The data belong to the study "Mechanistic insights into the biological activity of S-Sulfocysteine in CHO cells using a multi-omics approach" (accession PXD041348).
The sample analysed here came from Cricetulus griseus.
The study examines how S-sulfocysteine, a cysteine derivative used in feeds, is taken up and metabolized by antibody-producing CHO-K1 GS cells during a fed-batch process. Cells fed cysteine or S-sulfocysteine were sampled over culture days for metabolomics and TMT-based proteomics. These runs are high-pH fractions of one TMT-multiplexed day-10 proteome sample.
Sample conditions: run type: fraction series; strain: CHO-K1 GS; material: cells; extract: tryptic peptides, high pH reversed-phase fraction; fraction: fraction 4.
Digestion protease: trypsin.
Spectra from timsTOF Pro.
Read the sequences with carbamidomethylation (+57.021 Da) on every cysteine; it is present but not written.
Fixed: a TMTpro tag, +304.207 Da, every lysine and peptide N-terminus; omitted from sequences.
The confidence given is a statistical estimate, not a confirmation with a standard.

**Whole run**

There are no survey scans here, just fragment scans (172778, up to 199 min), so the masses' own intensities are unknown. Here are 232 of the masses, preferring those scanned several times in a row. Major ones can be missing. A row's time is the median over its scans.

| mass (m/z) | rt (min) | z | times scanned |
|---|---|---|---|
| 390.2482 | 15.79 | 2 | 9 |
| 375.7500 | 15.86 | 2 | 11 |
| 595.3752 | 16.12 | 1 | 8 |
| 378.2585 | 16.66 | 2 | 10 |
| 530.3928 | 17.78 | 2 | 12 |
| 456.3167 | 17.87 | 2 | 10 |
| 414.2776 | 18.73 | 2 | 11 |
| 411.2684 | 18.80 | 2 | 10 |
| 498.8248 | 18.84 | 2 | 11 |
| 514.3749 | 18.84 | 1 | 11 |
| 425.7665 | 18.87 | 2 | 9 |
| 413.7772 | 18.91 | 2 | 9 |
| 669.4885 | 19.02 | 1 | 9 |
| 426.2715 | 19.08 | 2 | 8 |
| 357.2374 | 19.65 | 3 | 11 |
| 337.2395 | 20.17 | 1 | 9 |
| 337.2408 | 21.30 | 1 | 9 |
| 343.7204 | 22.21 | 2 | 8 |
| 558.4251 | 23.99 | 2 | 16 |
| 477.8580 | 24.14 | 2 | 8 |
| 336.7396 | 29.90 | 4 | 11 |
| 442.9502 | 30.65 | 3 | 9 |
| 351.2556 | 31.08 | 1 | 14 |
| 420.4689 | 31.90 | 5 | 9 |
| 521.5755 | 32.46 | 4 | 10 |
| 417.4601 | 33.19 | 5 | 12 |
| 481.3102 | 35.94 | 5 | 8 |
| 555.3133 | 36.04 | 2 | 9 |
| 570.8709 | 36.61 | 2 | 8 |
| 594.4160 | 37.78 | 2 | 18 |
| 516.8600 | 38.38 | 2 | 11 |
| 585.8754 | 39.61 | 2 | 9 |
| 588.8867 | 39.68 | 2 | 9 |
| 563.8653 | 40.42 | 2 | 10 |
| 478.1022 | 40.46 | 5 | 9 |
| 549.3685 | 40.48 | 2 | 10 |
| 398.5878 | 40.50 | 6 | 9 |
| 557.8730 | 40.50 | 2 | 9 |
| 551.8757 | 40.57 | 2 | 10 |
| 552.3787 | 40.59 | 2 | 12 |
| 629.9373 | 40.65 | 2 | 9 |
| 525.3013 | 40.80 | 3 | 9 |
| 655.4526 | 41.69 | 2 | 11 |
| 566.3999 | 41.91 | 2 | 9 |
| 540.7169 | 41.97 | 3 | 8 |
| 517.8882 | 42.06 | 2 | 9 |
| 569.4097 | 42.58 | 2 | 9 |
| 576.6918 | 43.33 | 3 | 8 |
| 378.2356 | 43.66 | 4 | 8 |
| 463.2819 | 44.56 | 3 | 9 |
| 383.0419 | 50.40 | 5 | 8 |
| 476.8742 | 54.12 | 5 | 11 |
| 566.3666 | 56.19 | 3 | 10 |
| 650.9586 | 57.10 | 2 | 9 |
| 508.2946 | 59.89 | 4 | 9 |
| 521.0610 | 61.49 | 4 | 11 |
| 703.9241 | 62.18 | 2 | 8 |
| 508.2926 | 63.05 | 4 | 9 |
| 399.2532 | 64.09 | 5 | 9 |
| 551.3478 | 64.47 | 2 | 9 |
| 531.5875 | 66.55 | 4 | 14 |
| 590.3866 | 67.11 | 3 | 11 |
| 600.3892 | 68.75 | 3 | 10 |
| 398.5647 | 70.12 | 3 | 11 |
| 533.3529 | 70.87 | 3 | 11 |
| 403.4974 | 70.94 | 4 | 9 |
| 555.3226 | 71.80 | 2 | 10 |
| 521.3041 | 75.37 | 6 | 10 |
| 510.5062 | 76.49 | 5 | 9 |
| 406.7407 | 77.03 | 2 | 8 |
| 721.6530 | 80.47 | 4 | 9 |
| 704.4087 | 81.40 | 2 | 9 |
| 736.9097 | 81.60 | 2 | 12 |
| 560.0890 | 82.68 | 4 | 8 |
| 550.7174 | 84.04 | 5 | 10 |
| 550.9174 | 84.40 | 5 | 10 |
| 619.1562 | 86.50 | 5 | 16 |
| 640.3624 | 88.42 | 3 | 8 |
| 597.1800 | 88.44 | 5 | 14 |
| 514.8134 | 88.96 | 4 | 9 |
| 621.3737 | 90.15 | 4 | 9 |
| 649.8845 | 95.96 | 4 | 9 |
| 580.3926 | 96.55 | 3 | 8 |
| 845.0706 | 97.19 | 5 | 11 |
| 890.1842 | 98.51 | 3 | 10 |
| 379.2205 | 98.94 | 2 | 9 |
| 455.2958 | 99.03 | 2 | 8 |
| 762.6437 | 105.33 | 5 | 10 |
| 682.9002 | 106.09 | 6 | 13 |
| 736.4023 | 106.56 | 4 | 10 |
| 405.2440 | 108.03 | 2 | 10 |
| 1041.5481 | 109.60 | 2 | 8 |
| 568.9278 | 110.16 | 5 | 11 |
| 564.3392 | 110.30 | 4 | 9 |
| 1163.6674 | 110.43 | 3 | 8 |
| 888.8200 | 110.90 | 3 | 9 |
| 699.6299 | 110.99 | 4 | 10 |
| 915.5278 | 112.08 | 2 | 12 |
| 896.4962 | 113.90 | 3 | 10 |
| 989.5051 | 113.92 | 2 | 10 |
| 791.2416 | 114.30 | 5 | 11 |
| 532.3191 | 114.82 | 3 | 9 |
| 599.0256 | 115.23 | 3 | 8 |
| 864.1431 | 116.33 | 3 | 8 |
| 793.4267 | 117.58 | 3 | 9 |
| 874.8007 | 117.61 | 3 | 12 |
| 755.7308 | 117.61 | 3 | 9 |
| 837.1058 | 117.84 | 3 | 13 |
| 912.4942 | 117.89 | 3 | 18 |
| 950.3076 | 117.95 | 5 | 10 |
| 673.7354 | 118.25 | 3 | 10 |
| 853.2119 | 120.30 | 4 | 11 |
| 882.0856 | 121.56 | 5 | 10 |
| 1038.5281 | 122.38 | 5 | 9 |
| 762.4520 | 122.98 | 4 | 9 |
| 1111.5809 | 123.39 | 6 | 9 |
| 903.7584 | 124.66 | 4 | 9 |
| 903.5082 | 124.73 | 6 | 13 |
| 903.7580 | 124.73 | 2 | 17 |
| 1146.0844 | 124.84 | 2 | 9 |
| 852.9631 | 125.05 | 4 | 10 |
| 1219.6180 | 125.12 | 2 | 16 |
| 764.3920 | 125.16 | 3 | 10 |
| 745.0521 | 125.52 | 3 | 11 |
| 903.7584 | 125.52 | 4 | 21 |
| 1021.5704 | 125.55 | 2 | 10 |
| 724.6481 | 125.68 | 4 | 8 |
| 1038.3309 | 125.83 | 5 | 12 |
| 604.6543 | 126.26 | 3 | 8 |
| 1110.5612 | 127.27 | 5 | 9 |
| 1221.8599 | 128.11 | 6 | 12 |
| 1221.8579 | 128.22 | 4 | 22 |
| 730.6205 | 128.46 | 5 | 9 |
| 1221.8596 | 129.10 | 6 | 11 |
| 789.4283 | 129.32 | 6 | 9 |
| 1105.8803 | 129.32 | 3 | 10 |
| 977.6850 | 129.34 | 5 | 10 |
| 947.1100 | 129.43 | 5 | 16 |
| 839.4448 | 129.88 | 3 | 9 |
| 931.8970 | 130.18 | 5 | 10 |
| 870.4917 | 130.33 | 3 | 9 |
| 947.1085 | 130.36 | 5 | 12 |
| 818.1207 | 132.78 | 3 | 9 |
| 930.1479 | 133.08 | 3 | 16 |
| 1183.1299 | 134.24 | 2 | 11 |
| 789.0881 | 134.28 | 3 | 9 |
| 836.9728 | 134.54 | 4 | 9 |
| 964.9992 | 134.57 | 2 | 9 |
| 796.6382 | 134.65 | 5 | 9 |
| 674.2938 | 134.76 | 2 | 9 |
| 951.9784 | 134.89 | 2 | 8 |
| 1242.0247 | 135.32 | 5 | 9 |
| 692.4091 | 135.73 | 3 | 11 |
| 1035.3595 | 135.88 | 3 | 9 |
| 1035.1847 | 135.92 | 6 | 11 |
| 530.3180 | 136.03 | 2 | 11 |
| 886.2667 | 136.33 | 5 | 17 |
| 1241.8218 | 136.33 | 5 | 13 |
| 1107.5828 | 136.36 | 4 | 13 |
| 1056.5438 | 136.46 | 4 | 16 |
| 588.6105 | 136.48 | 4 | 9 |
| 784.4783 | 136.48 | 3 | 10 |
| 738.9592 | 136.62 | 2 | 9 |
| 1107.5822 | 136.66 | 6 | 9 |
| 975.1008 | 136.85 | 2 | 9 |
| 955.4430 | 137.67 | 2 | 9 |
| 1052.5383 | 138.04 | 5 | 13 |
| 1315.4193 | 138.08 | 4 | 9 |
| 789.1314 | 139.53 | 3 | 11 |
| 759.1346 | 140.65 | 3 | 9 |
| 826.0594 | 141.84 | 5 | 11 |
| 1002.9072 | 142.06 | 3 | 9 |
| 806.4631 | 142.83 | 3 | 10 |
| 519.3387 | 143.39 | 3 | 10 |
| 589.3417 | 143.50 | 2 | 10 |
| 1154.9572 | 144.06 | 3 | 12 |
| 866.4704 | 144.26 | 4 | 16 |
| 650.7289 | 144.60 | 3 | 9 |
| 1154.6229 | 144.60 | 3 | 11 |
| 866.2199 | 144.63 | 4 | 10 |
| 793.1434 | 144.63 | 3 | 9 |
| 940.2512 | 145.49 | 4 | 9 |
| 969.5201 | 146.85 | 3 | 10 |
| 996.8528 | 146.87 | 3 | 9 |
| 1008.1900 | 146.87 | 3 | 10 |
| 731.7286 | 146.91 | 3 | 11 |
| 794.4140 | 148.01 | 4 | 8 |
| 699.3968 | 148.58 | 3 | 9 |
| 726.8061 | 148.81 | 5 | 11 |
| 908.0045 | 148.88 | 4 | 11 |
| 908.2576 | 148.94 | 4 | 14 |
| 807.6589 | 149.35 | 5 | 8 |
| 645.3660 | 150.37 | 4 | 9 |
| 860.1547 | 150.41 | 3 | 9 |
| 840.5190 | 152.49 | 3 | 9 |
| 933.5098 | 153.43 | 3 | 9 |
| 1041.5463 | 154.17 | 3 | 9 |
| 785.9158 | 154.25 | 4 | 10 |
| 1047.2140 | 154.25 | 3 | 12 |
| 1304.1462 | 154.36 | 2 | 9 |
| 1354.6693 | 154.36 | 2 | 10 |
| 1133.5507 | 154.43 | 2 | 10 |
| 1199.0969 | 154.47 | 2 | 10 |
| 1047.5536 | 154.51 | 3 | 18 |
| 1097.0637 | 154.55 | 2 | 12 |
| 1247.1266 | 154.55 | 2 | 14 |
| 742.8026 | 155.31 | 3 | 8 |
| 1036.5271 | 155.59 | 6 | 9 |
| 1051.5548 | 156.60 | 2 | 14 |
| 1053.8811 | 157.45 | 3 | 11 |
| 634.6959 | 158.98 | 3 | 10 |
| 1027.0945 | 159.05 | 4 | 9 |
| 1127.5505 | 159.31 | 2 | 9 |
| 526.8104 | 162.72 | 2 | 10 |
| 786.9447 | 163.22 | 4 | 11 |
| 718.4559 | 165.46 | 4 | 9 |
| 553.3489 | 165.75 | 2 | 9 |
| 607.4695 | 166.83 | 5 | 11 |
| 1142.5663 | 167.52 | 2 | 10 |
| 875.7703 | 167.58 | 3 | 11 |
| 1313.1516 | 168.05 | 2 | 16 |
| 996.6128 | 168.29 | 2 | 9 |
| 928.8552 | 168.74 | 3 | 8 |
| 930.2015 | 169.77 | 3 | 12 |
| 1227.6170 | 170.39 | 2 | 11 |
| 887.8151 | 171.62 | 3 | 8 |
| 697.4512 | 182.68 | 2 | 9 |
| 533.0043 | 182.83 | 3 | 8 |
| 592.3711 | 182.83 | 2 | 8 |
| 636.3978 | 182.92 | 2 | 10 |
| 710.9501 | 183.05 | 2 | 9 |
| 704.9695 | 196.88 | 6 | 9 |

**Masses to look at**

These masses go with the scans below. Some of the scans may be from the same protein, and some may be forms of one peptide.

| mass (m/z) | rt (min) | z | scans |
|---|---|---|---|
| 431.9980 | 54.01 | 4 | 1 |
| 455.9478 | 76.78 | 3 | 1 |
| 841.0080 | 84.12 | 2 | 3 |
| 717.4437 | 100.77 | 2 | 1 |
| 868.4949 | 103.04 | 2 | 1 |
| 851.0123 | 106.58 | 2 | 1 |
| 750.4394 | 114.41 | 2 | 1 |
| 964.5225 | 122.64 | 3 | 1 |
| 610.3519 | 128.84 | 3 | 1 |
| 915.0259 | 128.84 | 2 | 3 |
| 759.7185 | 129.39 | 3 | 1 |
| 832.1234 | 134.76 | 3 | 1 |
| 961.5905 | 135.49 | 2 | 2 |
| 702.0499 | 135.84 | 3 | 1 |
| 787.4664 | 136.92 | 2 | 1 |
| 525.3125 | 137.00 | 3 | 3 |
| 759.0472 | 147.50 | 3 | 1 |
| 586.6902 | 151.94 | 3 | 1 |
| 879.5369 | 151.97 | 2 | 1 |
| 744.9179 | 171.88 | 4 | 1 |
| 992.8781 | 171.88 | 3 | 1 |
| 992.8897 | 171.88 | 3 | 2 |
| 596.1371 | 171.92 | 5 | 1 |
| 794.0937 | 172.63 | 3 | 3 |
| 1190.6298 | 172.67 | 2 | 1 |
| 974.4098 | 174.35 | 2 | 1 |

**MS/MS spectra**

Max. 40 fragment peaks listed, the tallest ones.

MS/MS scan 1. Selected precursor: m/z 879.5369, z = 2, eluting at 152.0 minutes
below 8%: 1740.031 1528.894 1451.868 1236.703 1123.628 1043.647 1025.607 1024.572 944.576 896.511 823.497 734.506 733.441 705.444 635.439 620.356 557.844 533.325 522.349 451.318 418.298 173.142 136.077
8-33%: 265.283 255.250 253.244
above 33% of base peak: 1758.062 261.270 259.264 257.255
Annotation: 136.077 immonium Y, 418.298 b1, 451.318 y1, 522.349 y2, 533.325 b2, 620.356 b3, 635.439 y3, 705.444 a4, 733.441 b4, 734.506 y4, 896.511 b5, 1024.572 b6, 1123.628 b7, 1236.703 b8, 1758.062 p
Interpretation: LDSIYQVLAK
Match confidence: 0.90
Source protein: E3 ubiquitin/ISG15 ligase TRIM25 (Trim25, A0A8C2M594)

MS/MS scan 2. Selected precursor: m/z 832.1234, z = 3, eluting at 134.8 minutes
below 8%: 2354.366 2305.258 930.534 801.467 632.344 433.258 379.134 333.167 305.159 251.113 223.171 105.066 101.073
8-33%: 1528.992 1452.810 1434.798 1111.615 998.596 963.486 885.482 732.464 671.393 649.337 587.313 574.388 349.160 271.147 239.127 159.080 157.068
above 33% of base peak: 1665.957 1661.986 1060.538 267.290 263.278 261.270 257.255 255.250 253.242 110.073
Annotation: 574.388 b3, 587.313 y10++, 649.337 y5, 732.464 b5, 801.467 b6-H2O, 930.534 b7-NH3, 963.486 y8, 1060.538 y9, 1434.798 b12
Interpretation: VGLGTSQSSSLLPSQVPFETR
Match confidence: 0.90
Source protein: phosphatidylinositol-3,5-bisphosphate 3-phosphatase (H671_1g3545, A0A061IGH4)

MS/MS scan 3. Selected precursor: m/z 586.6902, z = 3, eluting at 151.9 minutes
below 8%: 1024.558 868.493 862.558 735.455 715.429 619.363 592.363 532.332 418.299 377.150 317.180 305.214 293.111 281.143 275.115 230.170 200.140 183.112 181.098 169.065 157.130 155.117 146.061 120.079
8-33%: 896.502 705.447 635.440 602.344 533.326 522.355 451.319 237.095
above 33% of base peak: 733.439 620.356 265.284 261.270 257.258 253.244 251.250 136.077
The same neutral mass as scan 1, at another charge and at about the same time. Shared peaks include that scan's b2, b3, b4, b5, b6, y1, y2 and y3.
Annotation: 136.077 immonium Y, 305.214 intact tag, 418.299 b1, 451.319 y1, 522.355 y2, 533.326 b2, 592.363 a3, 602.344 b3-H2O, 620.356 b3, 635.440 y3, 705.447 a4, 715.429 b4-H2O, 733.439 b4, 862.558 y5, 896.502 b5, 1024.558 b6
Interpretation: LDSIYQVLAK
Match confidence: 0.99
Source protein: E3 ubiquitin/ISG15 ligase TRIM25 (Trim25, A0A8C2M594)

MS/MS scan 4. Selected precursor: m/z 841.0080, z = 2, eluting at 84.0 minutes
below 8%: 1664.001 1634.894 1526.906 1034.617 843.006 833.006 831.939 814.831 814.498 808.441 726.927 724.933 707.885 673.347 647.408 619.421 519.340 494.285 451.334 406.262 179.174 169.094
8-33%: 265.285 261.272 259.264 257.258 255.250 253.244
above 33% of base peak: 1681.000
Annotation: 406.262 b1, 519.340 b2, 619.421 a3, 647.408 b3, 1034.617 y7
Interpretation: TLQPNSTALK
Match confidence: 0.60
Alternatives: another sequence or form, probability 0.40
Source protein: E3 ubiquitin/ISG15 ligase TRIM25 (Trim25, A0A8C2M594), if the peptide is right

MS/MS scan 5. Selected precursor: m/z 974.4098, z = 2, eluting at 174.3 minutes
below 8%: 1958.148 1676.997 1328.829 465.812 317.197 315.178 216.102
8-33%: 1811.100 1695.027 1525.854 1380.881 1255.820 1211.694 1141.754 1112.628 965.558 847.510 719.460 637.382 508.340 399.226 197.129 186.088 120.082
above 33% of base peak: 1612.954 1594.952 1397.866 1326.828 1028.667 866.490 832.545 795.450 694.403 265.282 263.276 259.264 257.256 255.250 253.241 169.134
Annotation: no assignments
Interpretation: unidentified
Seems to contain ions of: VTLTLPVLNAAQSVVFVATGEGK, charge 3, m/z 974.91; its peaks: 508.340 y2, 637.382 y3, 694.403 y4, 719.460 b4, 795.450 y5, 832.545 b5, 866.490 y6, 965.558 y7, 1028.667 b7, 1112.628 y8, 1141.754 b8, 1211.694 y9, 1326.828 b10, 1397.866 b11, 1525.854 y12, 1612.954 b13, 1811.100 b15

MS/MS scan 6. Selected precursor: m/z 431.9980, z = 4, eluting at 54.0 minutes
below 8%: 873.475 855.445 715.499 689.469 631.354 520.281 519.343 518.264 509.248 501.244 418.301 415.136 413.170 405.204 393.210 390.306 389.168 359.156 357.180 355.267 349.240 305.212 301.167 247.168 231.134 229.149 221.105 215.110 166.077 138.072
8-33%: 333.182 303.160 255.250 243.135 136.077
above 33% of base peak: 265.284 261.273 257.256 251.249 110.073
Annotation: 110.073 immonium H, 390.306 a1, 418.301 b1, 501.244 y5-NH3, 518.264 y5, 519.343 b2, 631.354 y6, 855.445 y8
Interpretation: LTLTHSHINGATR
Match confidence: 0.90
Source protein: E3 ubiquitin/ISG15 ligase TRIM25 (Trim25, A0A8C2M594)

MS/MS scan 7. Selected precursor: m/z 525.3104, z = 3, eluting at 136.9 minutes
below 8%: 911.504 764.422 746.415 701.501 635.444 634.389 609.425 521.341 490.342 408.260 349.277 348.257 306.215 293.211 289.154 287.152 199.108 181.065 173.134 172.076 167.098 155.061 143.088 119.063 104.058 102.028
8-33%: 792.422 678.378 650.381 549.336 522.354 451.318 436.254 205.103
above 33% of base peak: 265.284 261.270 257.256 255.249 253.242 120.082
Annotation: 120.082 immonium F, 408.260 a1, 436.254 b1, 451.318 y1, 521.341 a2, 522.354 y2, 549.336 b2, 635.444 y3, 650.381 a3, 678.378 b3, 764.422 a4, 792.422 b4
Interpretation: MLENFLAK
Match confidence: 0.99
Source protein: E3 ubiquitin/ISG15 ligase TRIM25 (Trim25, A0A8C2M594)

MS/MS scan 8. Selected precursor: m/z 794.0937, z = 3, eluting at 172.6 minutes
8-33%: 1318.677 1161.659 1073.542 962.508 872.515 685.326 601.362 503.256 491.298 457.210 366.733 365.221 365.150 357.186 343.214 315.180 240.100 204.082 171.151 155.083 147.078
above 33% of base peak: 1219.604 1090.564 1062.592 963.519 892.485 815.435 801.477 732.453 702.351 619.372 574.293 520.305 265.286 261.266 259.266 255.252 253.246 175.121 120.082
Annotation: 120.082 immonium F, 175.121 y1, 357.186 y3-NH3, 503.256 y4, 520.305 b2, 574.293 y5, 601.362 b3-H2O, 619.372 b3, 685.326 y6-NH3, 702.351 y6, 732.453 b4, 815.435 y7, 892.485 b5, 962.508 y8, 963.519 b6, 1062.592 b7, 1073.542 y9-NH3, 1090.564 y9, 1161.659 b8, 1219.604 y10, 1318.677 y11
Interpretation: NTVLCAVVEQFLQAEQAR
Match confidence: 0.99
Source protein: E3 ubiquitin/ISG15 ligase TRIM25 (Trim25, A0A8C2M594)

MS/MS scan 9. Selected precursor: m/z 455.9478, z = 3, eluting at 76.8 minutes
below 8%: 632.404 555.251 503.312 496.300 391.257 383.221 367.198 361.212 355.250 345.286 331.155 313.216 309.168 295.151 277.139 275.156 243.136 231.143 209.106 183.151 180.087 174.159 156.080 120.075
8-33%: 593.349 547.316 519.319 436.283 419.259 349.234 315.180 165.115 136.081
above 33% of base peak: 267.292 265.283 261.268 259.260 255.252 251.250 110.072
Annotation: 110.072 immonium H, 295.151 y2-NH3, 383.221 y3, 391.257 a1, 419.259 b1, 496.300 y4, 519.319 a2, 547.316 b2, 593.349 y5, 632.404 a3
Interpretation: NQLLPLAHR
Match confidence: 0.98
Source protein: TELO2-interacting protein 1 homolog (Tti1, A0A8C2M9W0)

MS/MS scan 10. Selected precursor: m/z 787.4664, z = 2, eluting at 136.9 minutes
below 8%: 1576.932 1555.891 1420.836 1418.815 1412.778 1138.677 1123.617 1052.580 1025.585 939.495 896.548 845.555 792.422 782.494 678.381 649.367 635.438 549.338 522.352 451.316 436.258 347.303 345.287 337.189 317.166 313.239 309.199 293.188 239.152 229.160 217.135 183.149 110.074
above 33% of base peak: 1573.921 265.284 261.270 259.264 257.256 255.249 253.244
The same neutral mass as scan 7, in a different charge state and at about the same time. Recurring here: that scan's b1, b2, b3, b4, y1, y2 and y3.
Annotation: 436.258 b1, 451.316 y1, 522.352 y2, 549.338 b2, 635.438 y3, 678.381 b3, 782.494 y4, 792.422 b4, 896.548 y5, 939.495 b5, 1025.585 y6, 1052.580 b6, 1123.617 b7, 1138.677 y7, 1573.921 p
Interpretation: MLENFLAK
Match confidence: 0.90
Source protein: E3 ubiquitin/ISG15 ligase TRIM25 (Trim25, A0A8C2M594)

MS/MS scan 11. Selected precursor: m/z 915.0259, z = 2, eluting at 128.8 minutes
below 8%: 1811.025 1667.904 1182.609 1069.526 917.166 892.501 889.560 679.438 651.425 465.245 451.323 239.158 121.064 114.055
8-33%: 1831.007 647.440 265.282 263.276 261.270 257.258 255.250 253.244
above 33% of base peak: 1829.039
Annotation: 451.323 y1, 647.440 y3, 889.560 y5, 1069.526 b6, 1182.609 b7, 1829.039 p
Interpretation: LNFTCEIPVK
Match confidence: 0.90
Source protein: Lipid droplet-associated hydrolase (Ldah, A0A8C2LZ95)

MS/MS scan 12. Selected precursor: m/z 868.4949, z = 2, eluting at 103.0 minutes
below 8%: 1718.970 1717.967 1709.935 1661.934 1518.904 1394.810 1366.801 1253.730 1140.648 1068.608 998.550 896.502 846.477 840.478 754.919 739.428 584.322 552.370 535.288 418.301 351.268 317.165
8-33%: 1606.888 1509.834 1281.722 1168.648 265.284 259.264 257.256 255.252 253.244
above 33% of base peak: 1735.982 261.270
Annotation: 418.301 b1, 552.370 y2, 739.428 b4, 840.478 b5, 896.502 y5, 998.550 b7, 1068.608 y7, 1735.982 p
Interpretation: IYSATGTWTK
Match confidence: 0.90
Source protein: leucine--tRNA ligase (Lars2, G3HWS5)

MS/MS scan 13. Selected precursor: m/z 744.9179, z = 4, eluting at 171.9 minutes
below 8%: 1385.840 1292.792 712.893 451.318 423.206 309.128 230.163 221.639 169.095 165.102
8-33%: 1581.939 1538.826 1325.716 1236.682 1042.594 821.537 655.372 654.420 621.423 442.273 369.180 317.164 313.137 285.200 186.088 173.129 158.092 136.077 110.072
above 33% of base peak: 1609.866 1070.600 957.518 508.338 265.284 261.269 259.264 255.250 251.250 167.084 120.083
Annotation: 110.072 immonium H, 120.083 immonium F, 221.639 b1++, 442.273 b1, 451.318 y1, 508.338 y2, 621.423 y3, 654.420 b3, 712.893 b11++, 821.537 y5, 957.518 b6, 1042.594 a7, 1070.600 b7, 1236.682 b9-H2O, 1325.716 b10, 1538.826 b12, 1609.866 b13
Interpretation: HLVMGDIPSAVNAFQEAASLLGK
Match confidence: 0.99
Source protein: Nuclear autoantigenic sperm protein (Nasp, A0A8C2QDE0)

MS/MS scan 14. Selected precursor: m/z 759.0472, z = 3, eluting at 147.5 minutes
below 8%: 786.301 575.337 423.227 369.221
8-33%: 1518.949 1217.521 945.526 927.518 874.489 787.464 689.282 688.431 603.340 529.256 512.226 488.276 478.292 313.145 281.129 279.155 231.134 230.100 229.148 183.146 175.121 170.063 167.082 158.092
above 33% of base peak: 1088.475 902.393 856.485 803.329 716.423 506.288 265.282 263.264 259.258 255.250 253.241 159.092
Annotation: 158.092 y1-NH3, 159.092 immonium W, 175.121 y1, 478.292 a3, 488.276 b3-H2O, 506.288 b3, 512.226 y4-NH3, 529.256 y4, 603.340 b4, 688.431 a5, 689.282 y5, 716.423 b5, 786.301 y6-NH3, 787.464 b6, 803.329 y6, 856.485 b7-H2O, 874.489 b7, 902.393 y7, 927.518 b8-H2O, 945.526 b8, 1088.475 y8, 1217.521 y9
Interpretation: GGSPLASALEWVNCPCPR
Match confidence: 0.99
Source protein: leucine--tRNA ligase (Lars2, G3HWS5)

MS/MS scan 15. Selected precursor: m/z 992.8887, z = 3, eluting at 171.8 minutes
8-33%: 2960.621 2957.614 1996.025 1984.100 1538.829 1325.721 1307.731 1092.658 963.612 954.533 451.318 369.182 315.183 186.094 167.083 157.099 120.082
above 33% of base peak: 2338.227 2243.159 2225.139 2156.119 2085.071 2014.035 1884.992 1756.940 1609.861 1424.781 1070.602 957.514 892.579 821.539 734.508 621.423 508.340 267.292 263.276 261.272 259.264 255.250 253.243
Same neutral mass as scan 13, at another charge and at about the same time. Recurring here: that scan's b7, b10, b12, b13, y1, y2, y3 and y5.
Annotation: 120.082 immonium F, 451.318 y1, 508.340 y2, 621.423 y3, 734.508 y4, 821.539 y5, 892.579 y6, 957.514 b6, 963.612 y7, 1070.602 b7, 1092.658 y8, 1325.721 b10, 1424.781 b11, 1538.829 b12, 1609.861 b13, 1756.940 b14, 1884.992 b15, 1996.025 b16-H2O, 2014.035 b16, 2085.071 b17, 2156.119 b18, 2225.139 b19-H2O, 2243.159 b19, 2338.227 b20-H2O
Interpretation: HLVMGDIPSAVNAFQEAASLLGK
Match confidence: 0.99
Source protein: Nuclear autoantigenic sperm protein (Nasp, A0A8C2QDE0)

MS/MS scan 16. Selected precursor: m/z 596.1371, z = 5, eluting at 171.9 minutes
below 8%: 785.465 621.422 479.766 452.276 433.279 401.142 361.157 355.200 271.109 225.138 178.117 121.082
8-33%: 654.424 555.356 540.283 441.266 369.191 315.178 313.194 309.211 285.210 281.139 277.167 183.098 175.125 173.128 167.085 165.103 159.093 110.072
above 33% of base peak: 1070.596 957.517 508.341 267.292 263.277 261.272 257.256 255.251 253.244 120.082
The same neutral mass as scan 15, at another charge and at about the same time. Recurring here: scan 15's b6, b7, y2 and y3.
Annotation: 110.072 immonium H, 120.082 immonium F, 508.341 y2, 555.356 b2, 621.422 y3, 654.424 b3, 785.465 b4, 957.517 b6, 1070.596 b7
Interpretation: HLVMGDIPSAVNAFQEAASLLGK
Match confidence: 0.90
Source protein: Nuclear autoantigenic sperm protein (Nasp, A0A8C2QDE0)

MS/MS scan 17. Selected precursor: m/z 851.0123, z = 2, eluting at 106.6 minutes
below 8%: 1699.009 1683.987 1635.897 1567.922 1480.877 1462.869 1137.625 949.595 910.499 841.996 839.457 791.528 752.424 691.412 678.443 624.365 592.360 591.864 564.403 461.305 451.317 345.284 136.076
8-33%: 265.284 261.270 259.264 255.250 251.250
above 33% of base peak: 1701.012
Annotation: 136.076 immonium Y, 451.317 y1, 461.305 b2, 564.403 y2, 624.365 b3, 678.443 y3, 752.424 b4, 791.528 y4, 839.457 b5, 841.996 p-H2O++, 910.499 b6, 949.595 y6, 1137.625 b8, 1701.012 p
Interpretation: GVYQSALNLK
Match confidence: 0.90
Source protein: E3 ubiquitin/ISG15 ligase TRIM25 (Trim25, A0A8C2M594)

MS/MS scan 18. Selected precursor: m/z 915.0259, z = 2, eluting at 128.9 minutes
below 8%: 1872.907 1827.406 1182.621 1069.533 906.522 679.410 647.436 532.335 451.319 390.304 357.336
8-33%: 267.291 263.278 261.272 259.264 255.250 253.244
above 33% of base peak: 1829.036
The same precursor as scan 11 and at about the same time. The peaks in common include scan 11's b6, b7, y1 and y3.
Annotation: 390.304 a1, 451.319 y1, 532.335 b2, 647.436 y3, 679.410 b3, 906.522 p-NH3++, 1069.533 b6, 1182.621 b7, 1829.036 p
Interpretation: LNFTCEIPVK
Match confidence: 0.90
Source protein: Lipid droplet-associated hydrolase (Ldah, A0A8C2LZ95)

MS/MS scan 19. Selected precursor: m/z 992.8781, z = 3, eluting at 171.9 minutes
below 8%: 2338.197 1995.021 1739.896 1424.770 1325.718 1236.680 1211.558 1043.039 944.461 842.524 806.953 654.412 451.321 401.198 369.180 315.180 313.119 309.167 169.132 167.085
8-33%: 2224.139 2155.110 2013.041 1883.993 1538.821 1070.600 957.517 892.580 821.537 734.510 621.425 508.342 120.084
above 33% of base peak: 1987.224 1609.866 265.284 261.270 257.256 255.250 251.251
Same neutral mass as scan 13, at another charge and at about the same time. The peaks in common include that scan's b7, b10, b12, b13, y1, y2, y3 and y5.
Annotation: 451.321 y1, 508.342 y2, 621.425 y3, 734.510 y4, 821.537 y5, 892.580 y6, 957.517 b6, 1043.039 b17++, 1070.600 b7, 1236.680 b9-H2O, 1325.718 b10, 1424.770 b11, 1538.821 b12, 1609.866 b13, 1739.896 b14-NH3, 2338.197 b20-H2O
Interpretation: HLVMGDIPSAVNAFQEAASLLGK
Match confidence: 0.90
Source protein: Nuclear autoantigenic sperm protein (Nasp, A0A8C2QDE0)

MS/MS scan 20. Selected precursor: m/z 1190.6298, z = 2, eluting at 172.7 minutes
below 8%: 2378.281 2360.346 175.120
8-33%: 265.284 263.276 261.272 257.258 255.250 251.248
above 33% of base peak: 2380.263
Annotation: 175.120 y1, 2380.263 p
Interpretation: NTVLCAVVEQFLQAEQAR
Match confidence: 0.60
Alternatives: another sequence or form, probability 0.40
Source protein: E3 ubiquitin/ISG15 ligase TRIM25 (Trim25, A0A8C2M594), if the peptide is right

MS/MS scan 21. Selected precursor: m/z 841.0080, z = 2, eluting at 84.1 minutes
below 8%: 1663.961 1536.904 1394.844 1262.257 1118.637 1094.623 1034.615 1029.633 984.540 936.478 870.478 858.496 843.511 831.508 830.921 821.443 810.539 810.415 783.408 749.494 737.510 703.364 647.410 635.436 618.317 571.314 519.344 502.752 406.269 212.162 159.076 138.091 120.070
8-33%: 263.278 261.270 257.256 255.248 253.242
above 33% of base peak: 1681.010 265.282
Annotation: 406.269 b1, 519.344 b2, 635.436 y3, 647.410 b3, 858.496 b5, 1034.615 y7, 1681.010 p
Interpretation: TLQPNSTALK
Match confidence: 0.60
Alternatives: another sequence or form, probability 0.40
Source protein: E3 ubiquitin/ISG15 ligase TRIM25 (Trim25, A0A8C2M594), if the peptide is right

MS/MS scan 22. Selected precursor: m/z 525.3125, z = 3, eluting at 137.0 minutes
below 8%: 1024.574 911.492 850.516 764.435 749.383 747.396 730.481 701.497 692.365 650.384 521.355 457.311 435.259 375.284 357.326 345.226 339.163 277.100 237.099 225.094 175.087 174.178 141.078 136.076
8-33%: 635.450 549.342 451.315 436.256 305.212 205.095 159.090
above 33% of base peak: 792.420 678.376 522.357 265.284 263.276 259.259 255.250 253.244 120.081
The same neutral mass as scan 10, at another charge and at about the same time. Recurring here: that scan's b1, b2, b3, b4, y1, y2 and y3.
Annotation: 120.081 immonium F, 305.212 intact tag, 436.256 b1, 451.315 y1, 522.357 y2, 549.342 b2, 635.450 y3, 650.384 a3, 678.376 b3, 764.435 a4, 792.420 b4
Interpretation: MLENFLAK
Match confidence: 0.99
Source protein: E3 ubiquitin/ISG15 ligase TRIM25 (Trim25, A0A8C2M594)

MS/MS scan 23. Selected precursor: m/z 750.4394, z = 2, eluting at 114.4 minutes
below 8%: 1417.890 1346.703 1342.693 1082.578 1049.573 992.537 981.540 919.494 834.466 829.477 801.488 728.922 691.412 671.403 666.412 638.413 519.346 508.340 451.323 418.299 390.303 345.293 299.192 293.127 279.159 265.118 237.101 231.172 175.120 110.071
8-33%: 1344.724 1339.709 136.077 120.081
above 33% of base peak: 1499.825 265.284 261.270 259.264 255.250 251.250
Annotation: 120.081 immonium F, 136.077 immonium Y, 390.303 a1, 418.299 b1, 451.323 y1, 508.340 y2, 519.346 b2, 638.413 a3, 666.412 b3, 671.403 y3, 829.477 b4, 834.466 y4, 981.540 y5, 992.537 b5, 1049.573 b6, 1082.578 y6
Interpretation: LTFYYGK
Match confidence: 0.90
Source protein: Lipid droplet-associated hydrolase (Ldah, A0A8C2LZ95)

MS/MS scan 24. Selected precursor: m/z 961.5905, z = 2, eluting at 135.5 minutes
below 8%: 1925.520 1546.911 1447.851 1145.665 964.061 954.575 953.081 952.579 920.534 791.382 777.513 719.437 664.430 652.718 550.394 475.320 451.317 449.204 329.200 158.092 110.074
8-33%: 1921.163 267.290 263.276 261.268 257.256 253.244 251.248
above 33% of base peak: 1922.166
Annotation: 451.317 y1, 475.320 b2, 550.394 y2, 664.430 y3, 719.437 b4, 777.513 y4, 952.579 p-H2O++, 953.081 p-NH3++, 1145.665 b8, 1447.851 y10, 1546.911 y11, 1922.166 p
Interpretation: AVPFQNAILNVK
Match confidence: 0.90
Source protein: ADP-ribosylation factor-like protein 15 (Arl15, A0A9J7J9R1)

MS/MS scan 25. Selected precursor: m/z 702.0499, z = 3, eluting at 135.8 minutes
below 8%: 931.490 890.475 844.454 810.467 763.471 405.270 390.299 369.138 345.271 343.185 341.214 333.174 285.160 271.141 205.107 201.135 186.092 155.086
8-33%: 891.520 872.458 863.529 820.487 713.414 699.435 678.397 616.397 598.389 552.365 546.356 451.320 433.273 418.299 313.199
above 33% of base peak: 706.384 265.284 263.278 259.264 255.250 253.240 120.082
Annotation: 120.082 immonium F, 390.299 a1, 418.299 b1, 451.320 y1, 598.389 y2, 616.397 b3, 713.414 y3, 763.471 b4, 820.487 b5, 844.454 y4, 863.529 a6, 891.520 b6, 931.490 y5
Interpretation: LPTFGAPGQSMDFK
Match confidence: 0.99
Source protein: E3 ubiquitin/ISG15 ligase TRIM25 (Trim25, A0A8C2M594)

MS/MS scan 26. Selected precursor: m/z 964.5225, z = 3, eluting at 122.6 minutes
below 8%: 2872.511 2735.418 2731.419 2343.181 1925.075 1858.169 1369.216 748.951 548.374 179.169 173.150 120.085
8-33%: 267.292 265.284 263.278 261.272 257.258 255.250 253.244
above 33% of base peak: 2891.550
Annotation: 548.374 y2, 748.951 y8++, 2891.550 p
Interpretation: CGPWTNLFDEQSATKPK
Match confidence: 0.60
Alternatives: another sequence or form, probability 0.40
Source protein: Lipid droplet-associated hydrolase (Ldah, A0A8C2LZ95), if the peptide is right

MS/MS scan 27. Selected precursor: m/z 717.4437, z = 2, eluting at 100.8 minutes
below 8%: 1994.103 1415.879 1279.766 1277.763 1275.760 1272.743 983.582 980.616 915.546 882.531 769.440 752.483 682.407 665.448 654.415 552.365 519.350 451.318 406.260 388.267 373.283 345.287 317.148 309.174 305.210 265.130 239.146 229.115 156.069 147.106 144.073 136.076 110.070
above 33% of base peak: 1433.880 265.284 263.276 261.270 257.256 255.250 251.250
Annotation: 136.076 immonium Y, 406.260 b1, 451.318 y1, 519.350 b2, 552.365 y2, 654.415 a3, 665.448 y3, 682.407 b3, 752.483 y4, 769.440 b4, 882.531 b5, 915.546 y5, 983.582 b6, 1433.880 p
Interpretation: TLYSLTK
Match confidence: 0.90
Source protein: Lipid droplet-associated hydrolase (Ldah, A0A8C2LZ95)

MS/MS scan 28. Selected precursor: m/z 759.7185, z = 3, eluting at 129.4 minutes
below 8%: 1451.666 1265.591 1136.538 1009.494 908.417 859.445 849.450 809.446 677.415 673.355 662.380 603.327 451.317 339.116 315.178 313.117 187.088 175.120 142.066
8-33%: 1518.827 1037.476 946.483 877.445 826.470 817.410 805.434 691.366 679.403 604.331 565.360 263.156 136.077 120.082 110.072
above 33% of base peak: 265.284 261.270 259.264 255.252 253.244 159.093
Annotation: 120.082 immonium F, 159.093 immonium W, 451.317 y1, 565.360 y2, 604.331 b3, 662.380 y3-NH3, 673.355 b4-H2O, 679.403 y3, 691.366 b4, 809.446 y4-NH3, 826.470 y4, 849.450 a5, 877.445 b5, 1037.476 b6, 1136.538 b7, 1265.591 b8, 1451.666 b9
Interpretation: NANSWCVEWFNNK
Match confidence: 0.99
Source protein: E3 ubiquitin/ISG15 ligase TRIM25 (Trim25, A0A8C2M594)

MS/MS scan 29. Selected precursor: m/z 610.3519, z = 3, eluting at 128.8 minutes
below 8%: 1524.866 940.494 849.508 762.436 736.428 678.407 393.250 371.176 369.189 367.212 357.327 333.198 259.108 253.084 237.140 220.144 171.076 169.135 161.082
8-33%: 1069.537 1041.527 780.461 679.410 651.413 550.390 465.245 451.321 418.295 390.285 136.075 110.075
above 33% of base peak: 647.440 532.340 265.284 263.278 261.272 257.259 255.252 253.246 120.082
The same neutral mass as scan 11, in a different charge state and at about the same time. The peaks in common include scan 11's b6, y1 and y3.
Annotation: 120.082 immonium F, 418.295 b1, 451.321 y1, 532.340 b2, 550.390 y2, 647.440 y3, 651.413 a3, 679.410 b3, 762.436 b4-H2O, 780.461 b4, 940.494 b5, 1069.537 b6
Interpretation: LNFTCEIPVK
Match confidence: 0.99
Source protein: Lipid droplet-associated hydrolase (Ldah, A0A8C2LZ95)

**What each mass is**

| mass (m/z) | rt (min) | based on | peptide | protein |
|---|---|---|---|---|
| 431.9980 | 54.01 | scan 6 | LTLTHSHINGATR | Trim25 |
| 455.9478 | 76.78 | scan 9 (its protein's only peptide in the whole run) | NQLLPLAHR | Tti1 (rests on one peptide) |
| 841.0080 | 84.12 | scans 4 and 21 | TLQPNSTALK (uncertain) | Trim25, if the peptide is right |
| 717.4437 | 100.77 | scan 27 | TLYSLTK | Ldah |
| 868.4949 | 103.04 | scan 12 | IYSATGTWTK | Lars2 |
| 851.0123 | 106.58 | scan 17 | GVYQSALNLK | Trim25 |
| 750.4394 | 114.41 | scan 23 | LTFYYGK | Ldah |
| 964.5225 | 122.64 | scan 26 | CGPWTNLFDEQSATKPK (uncertain) | Ldah, if the peptide is right |
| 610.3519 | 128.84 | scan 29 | LNFTCEIPVK | Ldah |
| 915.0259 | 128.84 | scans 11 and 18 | LNFTCEIPVK | Ldah |
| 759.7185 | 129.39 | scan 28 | NANSWCVEWFNNK | Trim25 |
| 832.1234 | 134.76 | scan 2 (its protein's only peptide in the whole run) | VGLGTSQSSSLLPSQVPFETR | phosphatidylinositol-3,5-bisphosphate 3-phosphatase (A0A061IGH4) (rests on one peptide) |
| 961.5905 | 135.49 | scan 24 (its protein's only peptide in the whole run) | AVPFQNAILNVK | Arl15 (rests on one peptide) |
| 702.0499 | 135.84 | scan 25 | LPTFGAPGQSMDFK | Trim25 |
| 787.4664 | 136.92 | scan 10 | MLENFLAK | Trim25 |
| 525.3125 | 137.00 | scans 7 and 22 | MLENFLAK | Trim25 |
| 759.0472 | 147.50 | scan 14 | GGSPLASALEWVNCPCPR | Lars2 |
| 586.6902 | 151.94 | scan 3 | LDSIYQVLAK | Trim25 |
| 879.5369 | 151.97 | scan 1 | LDSIYQVLAK | Trim25 |
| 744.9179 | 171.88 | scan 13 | HLVMGDIPSAVNAFQEAASLLGK | Nasp |
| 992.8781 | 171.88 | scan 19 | HLVMGDIPSAVNAFQEAASLLGK | Nasp |
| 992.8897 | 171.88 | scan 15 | HLVMGDIPSAVNAFQEAASLLGK | Nasp |
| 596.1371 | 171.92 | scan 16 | HLVMGDIPSAVNAFQEAASLLGK | Nasp |
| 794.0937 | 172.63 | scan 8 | NTVLCAVVEQFLQAEQAR | Trim25 |
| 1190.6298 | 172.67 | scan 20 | NTVLCAVVEQFLQAEQAR (uncertain) | Trim25, if the peptide is right |
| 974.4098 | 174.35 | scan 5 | no label | - |

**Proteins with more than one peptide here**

- Scans 1, 3, 6, 7, 8, 10, 17, 22, 25 and 28: 7 peptides of E3 ubiquitin/ISG15 ligase TRIM25 (Trim25, A0A8C2M594). These scans cover residues 66-83, 202-214, 270-279, 332-341, 407-420, 444-451 and 549-561 of its 635 residues. Scans 4, 20 and 21 may belong here too.
- Scans 11, 18, 23, 27 and 29: 3 peptides of Lipid droplet-associated hydrolase (Ldah, A0A8C2LZ95). These scans cover residues 66-72, 216-225 and 262-268 of its 324 residues. Scan 26 may belong here too.
- Scans 12 and 14: 2 peptides of leucine--tRNA ligase (Lars2, G3HWS5). These scans cover residues 40-49 and 491-508 of its 903 residues.